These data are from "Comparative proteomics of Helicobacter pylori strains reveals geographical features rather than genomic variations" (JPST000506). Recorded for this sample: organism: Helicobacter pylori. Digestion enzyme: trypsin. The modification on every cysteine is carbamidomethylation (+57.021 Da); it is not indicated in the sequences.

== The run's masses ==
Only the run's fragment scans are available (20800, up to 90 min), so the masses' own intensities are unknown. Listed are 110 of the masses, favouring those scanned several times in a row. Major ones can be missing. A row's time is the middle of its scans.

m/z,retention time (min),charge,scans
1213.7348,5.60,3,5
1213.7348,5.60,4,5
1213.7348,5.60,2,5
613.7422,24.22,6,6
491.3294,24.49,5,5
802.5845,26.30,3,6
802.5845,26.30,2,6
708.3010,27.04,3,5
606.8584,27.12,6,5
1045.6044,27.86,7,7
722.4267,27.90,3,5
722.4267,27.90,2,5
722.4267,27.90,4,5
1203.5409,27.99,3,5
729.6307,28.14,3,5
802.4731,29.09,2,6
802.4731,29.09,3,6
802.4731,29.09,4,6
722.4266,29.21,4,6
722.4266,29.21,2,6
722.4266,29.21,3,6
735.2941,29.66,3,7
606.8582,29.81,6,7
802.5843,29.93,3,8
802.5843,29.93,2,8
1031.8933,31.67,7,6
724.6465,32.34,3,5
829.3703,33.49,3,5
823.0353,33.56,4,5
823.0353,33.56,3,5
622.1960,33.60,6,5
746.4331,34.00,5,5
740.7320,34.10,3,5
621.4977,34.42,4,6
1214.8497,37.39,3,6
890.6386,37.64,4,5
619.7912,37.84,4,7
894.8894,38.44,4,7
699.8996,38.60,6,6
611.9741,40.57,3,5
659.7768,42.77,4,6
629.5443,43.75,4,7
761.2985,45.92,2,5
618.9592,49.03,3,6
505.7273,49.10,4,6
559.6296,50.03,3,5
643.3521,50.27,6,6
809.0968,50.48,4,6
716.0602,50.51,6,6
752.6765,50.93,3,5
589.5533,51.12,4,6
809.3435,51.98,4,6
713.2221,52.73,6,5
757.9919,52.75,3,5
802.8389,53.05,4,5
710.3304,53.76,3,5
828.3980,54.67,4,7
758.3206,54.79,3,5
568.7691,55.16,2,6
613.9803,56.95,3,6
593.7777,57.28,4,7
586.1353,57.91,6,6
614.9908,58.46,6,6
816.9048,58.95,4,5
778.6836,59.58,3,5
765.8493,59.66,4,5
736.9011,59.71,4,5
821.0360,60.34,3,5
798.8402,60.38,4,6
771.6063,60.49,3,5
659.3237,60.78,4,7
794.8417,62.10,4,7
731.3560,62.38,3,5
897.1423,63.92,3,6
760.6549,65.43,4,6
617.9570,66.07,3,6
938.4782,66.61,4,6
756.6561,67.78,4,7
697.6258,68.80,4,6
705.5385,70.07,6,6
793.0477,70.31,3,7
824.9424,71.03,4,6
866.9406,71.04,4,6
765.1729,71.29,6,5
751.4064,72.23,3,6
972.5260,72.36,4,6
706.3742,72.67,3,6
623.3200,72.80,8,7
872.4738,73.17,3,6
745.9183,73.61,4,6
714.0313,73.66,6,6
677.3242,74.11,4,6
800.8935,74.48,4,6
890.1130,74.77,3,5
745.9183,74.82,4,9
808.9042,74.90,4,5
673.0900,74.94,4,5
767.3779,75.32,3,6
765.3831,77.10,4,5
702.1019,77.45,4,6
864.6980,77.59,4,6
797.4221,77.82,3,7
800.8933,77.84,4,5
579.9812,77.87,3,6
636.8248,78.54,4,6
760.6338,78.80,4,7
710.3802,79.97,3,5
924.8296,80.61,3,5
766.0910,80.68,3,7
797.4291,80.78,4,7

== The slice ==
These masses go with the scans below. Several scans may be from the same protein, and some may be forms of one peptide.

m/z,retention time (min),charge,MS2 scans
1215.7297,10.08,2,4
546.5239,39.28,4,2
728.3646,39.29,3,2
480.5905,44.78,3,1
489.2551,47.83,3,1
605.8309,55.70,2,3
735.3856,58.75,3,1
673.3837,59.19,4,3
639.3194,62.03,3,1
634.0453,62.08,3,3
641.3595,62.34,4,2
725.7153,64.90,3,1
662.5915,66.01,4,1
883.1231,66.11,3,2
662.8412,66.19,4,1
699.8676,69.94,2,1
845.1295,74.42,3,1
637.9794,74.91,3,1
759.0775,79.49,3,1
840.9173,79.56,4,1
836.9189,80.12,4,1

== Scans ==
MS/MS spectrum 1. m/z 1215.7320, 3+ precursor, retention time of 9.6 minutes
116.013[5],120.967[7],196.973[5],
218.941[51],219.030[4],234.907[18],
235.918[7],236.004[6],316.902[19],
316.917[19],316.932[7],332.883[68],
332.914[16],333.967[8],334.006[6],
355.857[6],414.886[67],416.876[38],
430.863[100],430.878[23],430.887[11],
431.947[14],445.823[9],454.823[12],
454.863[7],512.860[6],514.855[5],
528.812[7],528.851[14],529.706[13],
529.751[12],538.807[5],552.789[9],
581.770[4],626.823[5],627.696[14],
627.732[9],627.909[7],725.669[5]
Labelled peaks: -
What it could be: none found

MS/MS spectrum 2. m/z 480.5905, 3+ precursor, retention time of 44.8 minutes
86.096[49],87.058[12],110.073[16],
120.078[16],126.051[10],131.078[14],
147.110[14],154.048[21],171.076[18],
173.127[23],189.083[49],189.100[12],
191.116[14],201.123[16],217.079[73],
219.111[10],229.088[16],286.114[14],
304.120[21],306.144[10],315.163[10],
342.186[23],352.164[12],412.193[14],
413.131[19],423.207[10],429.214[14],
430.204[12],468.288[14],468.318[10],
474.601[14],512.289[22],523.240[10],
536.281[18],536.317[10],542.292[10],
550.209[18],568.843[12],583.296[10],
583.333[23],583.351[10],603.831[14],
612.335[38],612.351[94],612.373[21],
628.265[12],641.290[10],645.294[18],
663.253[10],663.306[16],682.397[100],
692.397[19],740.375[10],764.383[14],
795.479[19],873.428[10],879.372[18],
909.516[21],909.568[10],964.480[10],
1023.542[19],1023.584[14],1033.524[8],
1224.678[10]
Labelled peaks: 147.110 y1 +K, 468.288 y4 +HAI, 682.397 y6 +VD, 795.479 y7 +I, 909.516 y8 +N, 1023.542 y9 +N, 512.289 y9++, 612.335 y11++ +SI, 217.079 b2 +SE, 645.294 b6, 603.831 y11-NH3++, 628.265 b6-NH3, 315.163 SIN internal, 86.096 Imm-L/I, 110.073 Imm-H
What it could be:
1) SESINNIVDHAIK (confidence 99%)
Protein: Bacterial non-heme ferritin (ftnA, P52093)

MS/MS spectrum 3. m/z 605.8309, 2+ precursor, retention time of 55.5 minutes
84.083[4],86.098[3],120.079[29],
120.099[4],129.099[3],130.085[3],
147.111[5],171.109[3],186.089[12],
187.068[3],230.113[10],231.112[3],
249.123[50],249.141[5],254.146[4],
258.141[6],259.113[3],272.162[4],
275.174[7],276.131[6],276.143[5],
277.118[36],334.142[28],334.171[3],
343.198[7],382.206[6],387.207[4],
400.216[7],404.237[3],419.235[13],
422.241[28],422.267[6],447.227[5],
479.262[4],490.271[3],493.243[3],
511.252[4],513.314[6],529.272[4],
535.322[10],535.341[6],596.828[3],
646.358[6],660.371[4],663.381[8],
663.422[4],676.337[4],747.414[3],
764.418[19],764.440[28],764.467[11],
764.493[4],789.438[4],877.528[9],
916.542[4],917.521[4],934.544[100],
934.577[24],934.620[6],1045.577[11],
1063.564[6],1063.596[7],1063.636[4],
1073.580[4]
Labelled peaks: 147.111 y1 +K, 275.174 y2 +Q, 422.241 y3 +F, 535.322 y4 +I, 663.381 y5 +Q, 764.440 y6 +T, 877.528 y7 +L, 934.544 y8 +G, 1063.564 y9 +E, 277.118 b2 +FE, 334.142 b3 +G, 447.227 b4 +L, 676.337 b6 +TQ, 130.085 y1-NH3, 258.141 y2-NH3, 646.358 y5-NH3, 747.414 y6-NH3, 916.542 y8-H2O, 917.521 y8-NH3, 1045.577 y9-H2O, 259.113 b2-H2O, 249.123 a2, 419.235 a4, 596.828 precursor-H2O++, 230.113 TQ internal, 272.162 GLT internal, 343.198 LTQ internal, 490.271 TQIF internal, 86.098 Imm-L/I, 120.079 Imm-F
What it could be:
1) FEGLTQIFQK (confidence 99%)
Protein: Bacterial non-heme ferritin (ftnA, P52093)

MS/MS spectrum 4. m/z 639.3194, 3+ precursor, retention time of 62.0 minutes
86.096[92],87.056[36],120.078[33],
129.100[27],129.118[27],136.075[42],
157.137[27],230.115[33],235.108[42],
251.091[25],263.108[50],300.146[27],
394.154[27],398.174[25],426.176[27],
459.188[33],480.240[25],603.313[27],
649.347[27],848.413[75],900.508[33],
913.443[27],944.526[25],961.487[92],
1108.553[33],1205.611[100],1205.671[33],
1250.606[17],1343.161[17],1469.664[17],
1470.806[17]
Labelled peaks: 961.487 y8, 1108.553 y9 +F, 1205.611 y10 +P, 603.313 y10++, 86.096 Imm-L/I, 87.056 Imm-N, 136.075 Imm-Y
What it could be:
1) ALDFYTPFLNEAYSHK (confidence 60%)
Protein: a variant or close relative of 2,3,4,5-tetrahydropyridine-2,6-dicarboxylate N-succinyltransferase (dapD, O25343), if the peptide is right

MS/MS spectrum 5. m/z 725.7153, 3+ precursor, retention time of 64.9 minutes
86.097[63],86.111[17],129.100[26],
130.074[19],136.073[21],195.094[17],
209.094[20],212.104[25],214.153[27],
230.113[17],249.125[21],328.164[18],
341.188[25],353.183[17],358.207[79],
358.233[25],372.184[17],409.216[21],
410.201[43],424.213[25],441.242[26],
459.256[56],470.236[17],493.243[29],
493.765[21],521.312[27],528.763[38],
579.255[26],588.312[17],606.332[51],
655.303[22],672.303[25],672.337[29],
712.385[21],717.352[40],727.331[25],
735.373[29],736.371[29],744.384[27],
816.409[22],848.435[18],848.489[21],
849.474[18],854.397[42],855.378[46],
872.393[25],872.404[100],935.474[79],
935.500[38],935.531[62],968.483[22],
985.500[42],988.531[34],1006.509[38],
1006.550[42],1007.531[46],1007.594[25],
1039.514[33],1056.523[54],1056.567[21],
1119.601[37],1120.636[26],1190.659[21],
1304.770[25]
Labelled peaks: 358.207 y3 +PNK, 459.256 y4 +T, 606.332 y5 +F, 735.373 y6 +E, 848.435 y7 +L, 935.474 y8 +S, 1006.509 y9 +A, 1119.601 y10 +I, 1190.659 y11 +A, 672.303 b6, 872.393 b8 +AE, 1056.523 b10 +LA, 341.188 y3-NH3, 441.242 y4-H2O, 588.312 y5-H2O, 717.352 y6-H2O, 353.183 b3-NH3, 409.216 b4-H2O, 410.201 b4-NH3, 854.397 b8-H2O, 855.378 b8-NH3, 214.153 a2, 212.104 PN internal, 249.125 FT internal, 86.097 Imm-L/I
What it could be:
1) QIQGMNAELAIASLEFTPNK (confidence 99%)
Protein: Large ribosomal subunit protein uL22 (rplV, P56047)

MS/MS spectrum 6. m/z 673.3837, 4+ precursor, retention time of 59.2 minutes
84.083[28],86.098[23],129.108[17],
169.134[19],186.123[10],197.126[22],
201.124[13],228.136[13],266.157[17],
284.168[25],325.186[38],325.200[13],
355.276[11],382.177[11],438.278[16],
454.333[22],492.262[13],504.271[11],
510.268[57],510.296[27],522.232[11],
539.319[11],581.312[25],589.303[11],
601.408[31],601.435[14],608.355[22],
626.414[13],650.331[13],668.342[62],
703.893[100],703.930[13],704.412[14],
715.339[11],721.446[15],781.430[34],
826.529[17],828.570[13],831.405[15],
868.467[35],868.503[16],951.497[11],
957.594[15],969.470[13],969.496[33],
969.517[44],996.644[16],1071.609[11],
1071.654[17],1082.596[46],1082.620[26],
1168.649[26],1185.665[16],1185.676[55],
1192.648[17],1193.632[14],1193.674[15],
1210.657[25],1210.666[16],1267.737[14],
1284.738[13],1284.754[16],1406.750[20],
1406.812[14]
Labelled peaks: 284.168 y2 +HK, 510.268 y4 +PE, 581.312 y5 +A, 668.342 y6 +S, 781.430 y7 +I, 868.467 y8 +S, 969.496 y9 +T, 1082.596 y10 +L, 1210.657 y11 +Q, 1406.750 y13 +PV, 703.893 y13++, 355.276 b3 +KLI, 454.333 b4 +V, 601.408 b5 +F, 957.594 b8 +LNE, 1071.609 b9 +N, 1185.665 b10 +N, 1284.738 b11 +V, 492.262 y4-H2O, 650.331 y6-H2O, 951.497 y9-H2O, 1192.648 y11-H2O, 1193.632 y11-NH3, 169.134 b3-H2O++, 1168.649 b10-NH3, 1267.737 b11-NH3, 1082.620 b20-NH3++, 201.124 SI internal, 228.136 LN internal, 438.278 PVQL internal, 539.319 PVQLT internal, 84.083 Imm-K-NH3, 86.098 Imm-L/I
What it could be:
1) KLIVFLNENNVPVQLTSISAPEHK (confidence 99%)
Protein: Bacterial non-heme ferritin (ftnA, P52093)

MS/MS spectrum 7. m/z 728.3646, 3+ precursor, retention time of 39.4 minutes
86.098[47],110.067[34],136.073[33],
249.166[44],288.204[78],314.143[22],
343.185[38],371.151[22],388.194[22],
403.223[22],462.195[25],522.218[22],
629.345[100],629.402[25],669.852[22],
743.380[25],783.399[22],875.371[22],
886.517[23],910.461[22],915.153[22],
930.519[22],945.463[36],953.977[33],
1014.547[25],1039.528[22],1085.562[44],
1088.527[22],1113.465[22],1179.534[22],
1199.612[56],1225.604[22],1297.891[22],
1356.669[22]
Labelled peaks: 288.204 y2 +LR, 403.223 y3 +D, 1014.547 y8, 1085.562 y9 +A, 1199.612 y10 +N, 910.461 y15++, 953.977 y16++ +S, 945.463 y16-NH3++, 249.166 a2, 86.098 Imm-L/I
What it could be:
1) IYSTQYDINAQKEPEDLR (confidence 90%)
Protein: Protein disulfide-isomerase (C2842_01205, A0AAC8N0G0)

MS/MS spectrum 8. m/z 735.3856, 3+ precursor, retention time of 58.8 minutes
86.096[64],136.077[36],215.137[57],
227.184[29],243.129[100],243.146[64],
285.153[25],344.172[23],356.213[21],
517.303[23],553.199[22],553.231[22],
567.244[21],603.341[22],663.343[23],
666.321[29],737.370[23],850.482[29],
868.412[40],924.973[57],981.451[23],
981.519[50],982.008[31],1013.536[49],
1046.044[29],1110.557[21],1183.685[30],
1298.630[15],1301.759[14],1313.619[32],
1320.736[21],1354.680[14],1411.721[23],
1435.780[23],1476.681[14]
Labelled peaks: 737.370 y6, 850.482 y7 +L, 1013.536 y8 +Y, 1320.736 y11 +HGL, 868.412 y15++, 924.973 y16++ +I, 981.519 y17++ +L, 1046.044 y18++ +E, 356.213 b3 +IEL, 1354.680 b12, 215.137 a2, 86.096 Imm-L/I, 136.077 Imm-Y
What it could be:
1) IELIGNEN[Deamidated]HGLYLADQYIK (confidence 40%)
2) IELIGN[Deamidated]ENHGLYLADQYIK (confidence 25%)
Protein: a variant or close relative of Bacterial non-heme ferritin (ftnA, P52093), if the peptide is right

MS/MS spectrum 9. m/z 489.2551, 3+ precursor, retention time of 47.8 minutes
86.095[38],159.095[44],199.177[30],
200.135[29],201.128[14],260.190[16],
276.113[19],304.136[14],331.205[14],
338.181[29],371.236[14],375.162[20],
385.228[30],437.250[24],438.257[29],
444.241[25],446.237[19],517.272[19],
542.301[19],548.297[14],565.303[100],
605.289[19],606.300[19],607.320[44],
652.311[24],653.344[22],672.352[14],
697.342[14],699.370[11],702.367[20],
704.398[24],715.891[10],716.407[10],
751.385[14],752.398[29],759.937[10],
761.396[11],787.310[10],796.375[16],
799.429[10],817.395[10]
Labelled peaks: 338.181 y2 +YR, 437.250 y3 +V, 565.303 y4 +Q, 751.385 y5 +W, 697.342 b7-H2O, 199.177 a2, 86.095 Imm-L/I, 159.095 Imm-W
What it could be:
1) LLASDTNWQVYR (confidence 90%)
Protein: Acetone carboxylase subunit gamma (DD776_03770, A0A496JHP5)

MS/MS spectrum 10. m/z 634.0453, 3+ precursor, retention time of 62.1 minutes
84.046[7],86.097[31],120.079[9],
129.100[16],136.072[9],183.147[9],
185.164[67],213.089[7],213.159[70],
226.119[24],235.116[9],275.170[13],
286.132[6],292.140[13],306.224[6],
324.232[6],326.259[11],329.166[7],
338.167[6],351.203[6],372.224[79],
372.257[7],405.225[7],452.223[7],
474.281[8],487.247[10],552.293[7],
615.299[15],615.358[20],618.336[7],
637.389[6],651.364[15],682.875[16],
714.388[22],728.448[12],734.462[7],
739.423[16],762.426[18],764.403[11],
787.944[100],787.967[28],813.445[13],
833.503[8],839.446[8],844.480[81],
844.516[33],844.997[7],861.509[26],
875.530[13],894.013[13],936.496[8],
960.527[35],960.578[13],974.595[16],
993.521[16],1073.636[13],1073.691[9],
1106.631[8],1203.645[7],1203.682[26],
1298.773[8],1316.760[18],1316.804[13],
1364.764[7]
Labelled peaks: 275.170 y2 +QK, 372.224 y3 +P, 487.247 y4 +D, 615.299 y5 +Q, 714.388 y6 +V, 813.445 y7 +V, 960.527 y8 +F, 682.875 y12++, 739.423 y13++ +L, 787.944 y14++ +P, 844.480 y15++ +L, 894.013 y16++ +V, 213.159 b2 +IV, 185.164 a2, 213.089 DP internal, 226.119 PQ internal, 292.140 GPH internal, 405.225 LGPH internal, 615.358 PLGPHL internal, 86.097 Imm-L/I, 120.079 Imm-F
What it could be:
1) IVLPLGPHLFVVQDPQK (confidence 99%)
Protein: Acetone carboxylase subunit gamma (DD776_03770, A0A496JHP5)

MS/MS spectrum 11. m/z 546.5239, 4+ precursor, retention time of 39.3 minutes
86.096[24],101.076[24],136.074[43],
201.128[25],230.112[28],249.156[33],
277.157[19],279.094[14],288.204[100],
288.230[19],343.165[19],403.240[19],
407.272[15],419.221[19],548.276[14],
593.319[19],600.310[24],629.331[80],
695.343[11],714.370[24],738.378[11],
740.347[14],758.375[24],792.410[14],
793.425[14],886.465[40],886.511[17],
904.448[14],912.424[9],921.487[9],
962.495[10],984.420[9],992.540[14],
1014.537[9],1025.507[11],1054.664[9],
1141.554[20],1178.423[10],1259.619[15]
Labelled peaks: 288.204 y2 +LR, 403.240 y3 +D, 629.331 y5 +PE, 758.375 y6 +E, 886.465 y7 +K, 1014.537 y8 +Q, 600.310 y10++ +NA, 714.370 y12++ +DI, 277.157 b2 +IY, 343.165 DIN internal, 86.096 Imm-L/I
What it could be:
1) IYSTQYDINAQKEPEDLR (confidence 90%)
Protein: Protein disulfide-isomerase (C2842_01205, A0AAC8N0G0)

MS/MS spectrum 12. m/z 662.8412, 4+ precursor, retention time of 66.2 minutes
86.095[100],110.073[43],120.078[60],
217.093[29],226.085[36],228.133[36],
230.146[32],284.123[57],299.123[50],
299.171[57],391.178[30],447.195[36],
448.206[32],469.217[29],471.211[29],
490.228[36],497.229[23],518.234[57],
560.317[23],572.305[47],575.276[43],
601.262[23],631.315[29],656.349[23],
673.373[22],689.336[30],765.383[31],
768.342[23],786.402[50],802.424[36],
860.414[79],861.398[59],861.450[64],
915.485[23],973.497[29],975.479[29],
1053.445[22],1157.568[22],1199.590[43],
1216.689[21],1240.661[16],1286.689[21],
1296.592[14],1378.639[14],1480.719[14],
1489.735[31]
Labelled peaks: 575.276 y5, 860.414 y8 +PST, 973.497 y9 +L, 228.133 b2 +LN, 299.171 b3 +A, 673.373 b6 +IFN, 802.424 b7 +E, 915.485 b8 +I, 656.349 b6-NH3, 284.123 PAD internal, 86.095 Imm-L/I, 120.078 Imm-F
What it could be:
1) LNAIFNEIPADYAIELPSTNAENK isolated at M+1 (confidence 85%)
Protein: a variant or close relative of Protein disulfide-isomerase (C2842_01205, A0AAC8N0G0)

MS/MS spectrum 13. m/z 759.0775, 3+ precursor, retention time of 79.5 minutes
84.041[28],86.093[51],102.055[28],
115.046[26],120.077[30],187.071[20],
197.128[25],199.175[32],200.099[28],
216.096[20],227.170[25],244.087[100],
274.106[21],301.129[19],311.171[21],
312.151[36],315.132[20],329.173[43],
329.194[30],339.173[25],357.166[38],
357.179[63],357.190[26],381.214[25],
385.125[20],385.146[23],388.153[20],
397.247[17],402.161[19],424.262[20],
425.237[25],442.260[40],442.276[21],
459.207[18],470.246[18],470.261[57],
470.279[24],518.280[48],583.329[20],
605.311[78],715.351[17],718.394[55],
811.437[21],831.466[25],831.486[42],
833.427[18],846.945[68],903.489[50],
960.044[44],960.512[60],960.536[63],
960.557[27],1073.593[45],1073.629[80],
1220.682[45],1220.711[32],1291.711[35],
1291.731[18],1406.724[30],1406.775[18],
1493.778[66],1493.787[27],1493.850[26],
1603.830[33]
Labelled peaks: 381.214 y3 +YAK, 518.280 y4 +H, 605.311 y5 +S, 718.394 y6 +I, 831.466 y7 +L, 960.512 y8 +E, 1073.593 y9 +L, 1220.682 y10 +F, 1291.711 y11 +A, 1406.724 y12 +D, 1493.778 y13 +S, 846.945 y15++ +AQ, 903.489 y16++ +I, 357.179 b4, 470.261 b5 +L, 1603.830 y14-H2O, 339.173 b4-H2O, 216.096 a3, 274.106 SDA internal, 402.161 AQSD internal, 102.055 Imm-E
What it could be:
1) GGEILIAQSDAFLELISHYAK (confidence 99%)
Protein: Dihydroorotase family protein (HK440_02220, A0AAE7AMY3)

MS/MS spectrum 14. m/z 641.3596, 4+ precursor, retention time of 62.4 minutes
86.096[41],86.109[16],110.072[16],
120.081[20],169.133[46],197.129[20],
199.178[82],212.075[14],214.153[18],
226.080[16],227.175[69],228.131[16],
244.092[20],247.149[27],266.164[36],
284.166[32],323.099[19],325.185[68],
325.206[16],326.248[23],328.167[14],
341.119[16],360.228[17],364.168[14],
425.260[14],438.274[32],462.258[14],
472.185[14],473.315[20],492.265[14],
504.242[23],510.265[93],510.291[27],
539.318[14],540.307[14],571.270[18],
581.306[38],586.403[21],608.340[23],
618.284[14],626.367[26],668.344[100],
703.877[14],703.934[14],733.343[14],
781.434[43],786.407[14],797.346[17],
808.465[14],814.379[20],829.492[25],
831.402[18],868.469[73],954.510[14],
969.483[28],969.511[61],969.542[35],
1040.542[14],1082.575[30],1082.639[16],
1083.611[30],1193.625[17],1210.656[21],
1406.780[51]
Compared with scan 6, the neutral mass is about 128.10 Da lighter. Recurring here: that scan's y6, y7, y8, y9, y10, y11, y13 and y13++. Shifted by that mass: scan 6's b3 to 227.175 (b2 here), b5 to 473.315 (b4 here), b8 to 829.492 (b7 here).
Labelled peaks: 284.166 y2 +HK, 510.265 y4 +PE, 581.306 y5 +A, 668.344 y6 +S, 781.434 y7 +I, 868.469 y8 +S, 969.511 y9 +T, 1082.575 y10 +L, 1210.656 y11 +Q, 1406.780 y13 +PV, 703.877 y13++, 227.175 b2 +LI, 326.248 b3 +V, 473.315 b4 +F, 586.403 b5 +L, 829.492 b7 +NE, 266.164 y2-H2O, 492.265 y4-H2O, 1193.625 y11-NH3, 1040.542 b9-NH3, 199.178 a2, 197.129 VP internal, 328.167 NNV internal, 364.168 PEH internal, 438.274 PVQL internal, 472.185 NENN internal, 86.096 Imm-L/I, 110.072 Imm-H, 120.081 Imm-F
What it could be:
1) LIVFLNENNVPVQLTSISAPEHK (confidence 99%)
Protein: Bacterial non-heme ferritin (ftnA, P52093)

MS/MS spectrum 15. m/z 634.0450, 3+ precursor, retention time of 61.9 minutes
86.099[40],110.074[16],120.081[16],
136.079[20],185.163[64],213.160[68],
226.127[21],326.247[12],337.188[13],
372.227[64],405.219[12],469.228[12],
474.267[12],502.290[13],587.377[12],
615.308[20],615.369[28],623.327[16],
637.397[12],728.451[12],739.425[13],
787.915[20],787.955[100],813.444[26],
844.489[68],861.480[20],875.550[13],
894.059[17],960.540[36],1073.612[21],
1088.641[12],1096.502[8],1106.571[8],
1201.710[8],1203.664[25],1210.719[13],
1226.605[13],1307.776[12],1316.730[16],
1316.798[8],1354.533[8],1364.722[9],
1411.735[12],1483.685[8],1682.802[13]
The same precursor as scan 10 and at about the same time. The peaks in common include that scan's b2, y3, y5, y7, y8, y13++, y14++ and y15++.
Labelled peaks: 372.227 y3 +PQK, 615.308 y5 +QD, 813.444 y7 +VV, 960.540 y8 +F, 1073.612 y9 +L, 1364.722 y12 +GPH, 739.425 y13++ +L, 787.955 y14++ +P, 844.489 y15++ +L, 213.160 b2 +IV, 326.247 b3 +L, 185.163 a2, 615.369 PLGPHL internal, 86.099 Imm-L/I, 110.074 Imm-H, 120.081 Imm-F
What it could be:
1) IVLPLGPHLFVVQDPQK (confidence 99%)
Protein: Acetone carboxylase subunit gamma (DD776_03770, A0A496JHP5)

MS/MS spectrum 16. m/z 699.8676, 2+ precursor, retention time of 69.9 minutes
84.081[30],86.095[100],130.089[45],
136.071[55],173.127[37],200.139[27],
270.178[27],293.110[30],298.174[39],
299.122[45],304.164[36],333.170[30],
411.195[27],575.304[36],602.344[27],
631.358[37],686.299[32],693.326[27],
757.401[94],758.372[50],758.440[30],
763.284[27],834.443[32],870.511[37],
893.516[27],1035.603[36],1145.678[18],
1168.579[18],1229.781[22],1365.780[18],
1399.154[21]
Labelled peaks: -
What it could be: not identified

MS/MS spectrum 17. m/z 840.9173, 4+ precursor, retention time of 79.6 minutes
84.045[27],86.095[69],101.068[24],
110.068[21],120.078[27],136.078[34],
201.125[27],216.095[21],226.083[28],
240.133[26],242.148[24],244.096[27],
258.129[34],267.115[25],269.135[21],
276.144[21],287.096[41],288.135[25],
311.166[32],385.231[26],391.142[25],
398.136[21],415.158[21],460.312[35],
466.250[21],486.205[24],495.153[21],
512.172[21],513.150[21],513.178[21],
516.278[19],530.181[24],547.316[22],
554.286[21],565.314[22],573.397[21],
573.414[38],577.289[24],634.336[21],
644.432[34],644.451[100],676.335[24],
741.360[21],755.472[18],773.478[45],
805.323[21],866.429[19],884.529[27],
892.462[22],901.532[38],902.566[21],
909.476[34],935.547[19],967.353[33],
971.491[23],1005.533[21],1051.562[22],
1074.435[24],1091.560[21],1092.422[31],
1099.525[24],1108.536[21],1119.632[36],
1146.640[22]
Labelled peaks: 460.312 y4, 573.397 y5 +I, 644.432 y6 +A, 773.478 y7 +E, 901.532 y8 +Q, 287.096 b3 +DGN, 415.158 b4 +Q, 530.181 b5 +D, 805.323 b7 +FQ, 1092.422 b10 +ESA, 755.472 y7-H2O, 516.278 y9-NH3++, 1005.533 y18-H2O++, 398.136 b4-NH3, 512.172 b5-H2O, 513.150 b5-NH3, 84.045 Imm-E-H2O, 86.095 Imm-L/I
What it could be:
1) DGNQDFQESAIQSLQHVSEQAM[Oxidation]QEAISLIK (confidence 90%)
Protein: Outer membrane protein (HGK51_07080, A0ABD7CDW6)

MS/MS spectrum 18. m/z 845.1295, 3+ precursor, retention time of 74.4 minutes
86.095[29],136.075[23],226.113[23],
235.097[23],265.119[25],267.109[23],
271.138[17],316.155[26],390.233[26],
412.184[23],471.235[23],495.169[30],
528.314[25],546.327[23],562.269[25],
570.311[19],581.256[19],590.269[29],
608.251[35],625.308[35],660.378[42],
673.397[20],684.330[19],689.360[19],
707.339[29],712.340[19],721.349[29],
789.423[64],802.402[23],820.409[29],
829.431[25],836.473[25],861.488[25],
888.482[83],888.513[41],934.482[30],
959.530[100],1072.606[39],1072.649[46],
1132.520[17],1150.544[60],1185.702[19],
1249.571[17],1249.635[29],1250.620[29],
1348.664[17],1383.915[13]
Labelled peaks: 390.233 y4, 546.327 y6 +GV, 660.378 y7 +N, 789.423 y8 +E, 888.482 y9 +V, 959.530 y10 +A, 1072.606 y11 +I, 1185.702 y12 +I, 316.155 b3 +LSD, 608.251 b5 +YE, 721.349 b6 +I, 820.409 b7 +V, 1150.544 b10 +NSE, 1249.571 b11 +V, 1348.664 b12 +V, 528.314 y6-H2O, 802.402 b7-H2O, 1132.520 b10-H2O, 86.095 Imm-L/I, 136.075 Imm-Y
What it could be:
1) LSDYEIVNSEVVIIAVENGVATAK (confidence 99%)
Protein: Plasminogen-binding protein PgbA (pgbA, Q9ZLW8)

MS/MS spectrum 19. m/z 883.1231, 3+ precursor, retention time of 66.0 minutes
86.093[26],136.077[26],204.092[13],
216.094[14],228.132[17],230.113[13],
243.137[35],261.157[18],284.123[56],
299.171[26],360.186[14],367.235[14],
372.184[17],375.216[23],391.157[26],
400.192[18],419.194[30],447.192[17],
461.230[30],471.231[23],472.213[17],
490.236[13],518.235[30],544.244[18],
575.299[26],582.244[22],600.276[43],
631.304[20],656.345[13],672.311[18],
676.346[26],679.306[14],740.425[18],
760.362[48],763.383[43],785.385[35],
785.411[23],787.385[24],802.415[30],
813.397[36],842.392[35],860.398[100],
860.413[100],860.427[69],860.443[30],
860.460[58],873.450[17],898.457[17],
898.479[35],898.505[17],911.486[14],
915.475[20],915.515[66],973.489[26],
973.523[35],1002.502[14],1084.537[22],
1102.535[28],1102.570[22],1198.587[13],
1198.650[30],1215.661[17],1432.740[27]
Labelled peaks: 261.157 y2 +NK, 461.230 y4 +AE, 860.413 y8, 973.489 y9 +L, 1102.535 y10 +E, 228.132 b2 +LN, 299.171 b3 +A, 802.415 b7, 1198.587 b11, 372.184 y3-H2O, 842.392 y8-H2O, 1084.537 y10-H2O, 656.345 b6-NH3, 785.385 b7-NH3, 898.457 b8-NH3, 284.123 PAD internal, 631.304 PADYAI internal, 136.077 Imm-Y
What it could be:
1) LNAIFNEIPADYAIELPSTNAENK (confidence 90%)
Protein: a variant or close relative of Protein disulfide-isomerase (C2842_01205, A0AAC8N0G0)

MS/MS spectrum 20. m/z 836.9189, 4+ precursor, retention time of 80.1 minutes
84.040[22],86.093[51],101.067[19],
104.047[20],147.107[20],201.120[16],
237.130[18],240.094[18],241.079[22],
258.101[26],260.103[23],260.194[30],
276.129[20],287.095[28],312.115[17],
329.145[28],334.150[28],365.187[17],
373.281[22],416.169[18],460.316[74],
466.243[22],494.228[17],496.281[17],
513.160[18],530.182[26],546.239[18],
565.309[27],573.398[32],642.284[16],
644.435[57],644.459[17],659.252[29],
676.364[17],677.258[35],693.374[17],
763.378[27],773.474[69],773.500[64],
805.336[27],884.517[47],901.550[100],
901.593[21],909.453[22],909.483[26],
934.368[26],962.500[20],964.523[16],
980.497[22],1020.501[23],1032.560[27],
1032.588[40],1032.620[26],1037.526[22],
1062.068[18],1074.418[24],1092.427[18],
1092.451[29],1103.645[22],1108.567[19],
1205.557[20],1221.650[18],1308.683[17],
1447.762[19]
Against scan 17, this peptide measures about 15.99 Da lighter. Shared peaks include scan 17's b3, b5, b10, y4, y5, y6, y7 and y8.
Labelled peaks: 260.194 y2 +IK, 373.281 y3 +L, 460.316 y4 +S, 573.398 y5 +I, 644.435 y6 +A, 773.474 y7 +E, 901.550 y8 +Q, 1032.588 y9 +M, 1447.762 y13, 287.095 b3 +DGN, 530.182 b5 +QD, 677.258 b6 +F, 934.368 b8 +QE, 1092.427 b10 +SA, 884.517 y8-NH3, 513.160 b5-NH3, 659.252 b6-H2O, 1074.418 b10-H2O, 329.145 EQA internal, 466.243 SLQH internal
What it could be:
1) DGNQDFQESAIQSLQHVSEQAMQEAISLIK (confidence 90%)
Protein: Outer membrane protein (HGK51_07080, A0ABD7CDW6)

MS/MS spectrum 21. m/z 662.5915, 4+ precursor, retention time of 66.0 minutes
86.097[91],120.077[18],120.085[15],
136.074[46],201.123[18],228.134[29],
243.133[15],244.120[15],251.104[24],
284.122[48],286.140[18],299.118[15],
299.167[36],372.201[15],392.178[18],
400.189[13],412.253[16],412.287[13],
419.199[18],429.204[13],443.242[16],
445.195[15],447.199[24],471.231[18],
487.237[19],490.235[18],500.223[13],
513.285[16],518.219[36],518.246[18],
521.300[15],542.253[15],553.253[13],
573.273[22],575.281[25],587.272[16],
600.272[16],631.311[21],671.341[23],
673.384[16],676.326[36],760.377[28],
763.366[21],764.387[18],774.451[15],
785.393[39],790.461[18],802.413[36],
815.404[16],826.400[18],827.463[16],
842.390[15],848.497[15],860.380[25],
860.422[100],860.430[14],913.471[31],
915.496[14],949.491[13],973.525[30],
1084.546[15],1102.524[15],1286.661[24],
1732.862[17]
The same neutral mass as scan 19, at another charge and at about the same time. Recurring here: scan 19's b2, b3, b7, y8 and y10.
Labelled peaks: 575.281 y5, 676.326 y6 +T, 763.366 y7 +S, 860.422 y8 +P, 1102.524 y10 +EL, 1286.661 y12 +AI, 1732.862 y16, 228.134 b2 +LN, 299.167 b3 +A, 412.253 b4 +I, 802.413 b7 +FNE, 915.496 b8 +I, 842.390 y8-H2O, 1084.546 y10-H2O, 785.393 b7-NH3, 286.140 PST internal, 631.311 PADYAI internal, 86.097 Imm-L/I, 136.074 Imm-Y
What it could be:
1) LNAIFNEIPADYAIELPSTNAENK (confidence 90%)
Protein: a variant or close relative of Protein disulfide-isomerase (C2842_01205, A0AAC8N0G0)

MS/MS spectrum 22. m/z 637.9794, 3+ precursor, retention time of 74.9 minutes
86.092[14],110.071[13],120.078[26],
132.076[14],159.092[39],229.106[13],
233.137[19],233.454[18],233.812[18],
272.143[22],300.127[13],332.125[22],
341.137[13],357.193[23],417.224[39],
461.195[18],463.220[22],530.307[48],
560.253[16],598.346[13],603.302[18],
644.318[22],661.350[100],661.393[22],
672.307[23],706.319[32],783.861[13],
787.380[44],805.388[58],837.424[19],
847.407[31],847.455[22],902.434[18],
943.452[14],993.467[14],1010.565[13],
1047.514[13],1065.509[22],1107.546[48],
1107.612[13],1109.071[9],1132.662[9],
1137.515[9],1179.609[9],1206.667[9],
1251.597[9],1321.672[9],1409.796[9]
Labelled peaks: -
What it could be: unassigned

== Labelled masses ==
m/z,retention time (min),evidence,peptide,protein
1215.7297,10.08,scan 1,unknown,-
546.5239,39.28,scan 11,IYSTQYDINAQKEPEDLR,Protein disulfide-isomerase (A0AAC8N0G0)
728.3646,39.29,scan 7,IYSTQYDINAQKEPEDLR,Protein disulfide-isomerase (A0AAC8N0G0)
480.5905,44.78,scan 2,SESINNIVDHAIK,ftnA
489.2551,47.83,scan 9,LLASDTNWQVYR,Acetone carboxylase subunit gamma (A0A496JHP5)
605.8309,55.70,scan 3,FEGLTQIFQK,ftnA
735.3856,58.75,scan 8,IELIGNEN[Deamidated]HGLYLADQYIK (only a guess),"a variant or close relative of ftnA, if the peptide is right"
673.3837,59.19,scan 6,KLIVFLNENNVPVQLTSISAPEHK,ftnA
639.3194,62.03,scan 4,ALDFYTPFLNEAYSHK (uncertain),"a variant or close relative of dapD, if the peptide is right"
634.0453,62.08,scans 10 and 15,IVLPLGPHLFVVQDPQK,Acetone carboxylase subunit gamma (A0A496JHP5)
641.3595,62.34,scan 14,LIVFLNENNVPVQLTSISAPEHK,ftnA
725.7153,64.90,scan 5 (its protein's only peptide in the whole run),QIQGMNAELAIASLEFTPNK,rplV (rests on one peptide)
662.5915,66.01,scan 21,LNAIFNEIPADYAIELPSTNAENK,a variant or close relative of Protein disulfide-isomerase (A0AAC8N0G0)
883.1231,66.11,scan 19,LNAIFNEIPADYAIELPSTNAENK,a variant or close relative of Protein disulfide-isomerase (A0AAC8N0G0)
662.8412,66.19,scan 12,LNAIFNEIPADYAIELPSTNAENK isolated at M+1,a variant or close relative of Protein disulfide-isomerase (A0AAC8N0G0)
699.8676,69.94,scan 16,unknown,-
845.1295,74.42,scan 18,LSDYEIVNSEVVIIAVENGVATAK,pgbA
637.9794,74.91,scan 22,unknown,-
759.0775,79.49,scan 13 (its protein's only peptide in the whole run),GGEILIAQSDAFLELISHYAK,Dihydroorotase family protein (A0AAE7AMY3) (rests on one peptide)
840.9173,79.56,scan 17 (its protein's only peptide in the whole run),DGNQDFQESAIQSLQHVSEQAM[Oxidation]QEAISLIK,Outer membrane protein (A0ABD7CDW6) (rests on one peptide)
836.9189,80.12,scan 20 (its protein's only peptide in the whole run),DGNQDFQESAIQSLQHVSEQAMQEAISLIK,Outer membrane protein (A0ABD7CDW6) (rests on one peptide)

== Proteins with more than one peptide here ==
- Scans 2, 3, 6 and 14: 4 peptides of Bacterial non-heme ferritin (ftnA, P52093). These scans cover residues 56-89 and 98-110 of its 167 residues. Scan 8 may belong here too.
- Scans 7, 11, 12, 19 and 21: 2 peptides of Protein disulfide-isomerase (C2842_01205, A0AAC8N0G0) or of its close relatives.
- Scans 9, 10 and 15: 2 peptides of Acetone carboxylase subunit gamma (DD776_03770, A0A496JHP5). These scans cover residues 54-70 and 111-122 of its 168 residues.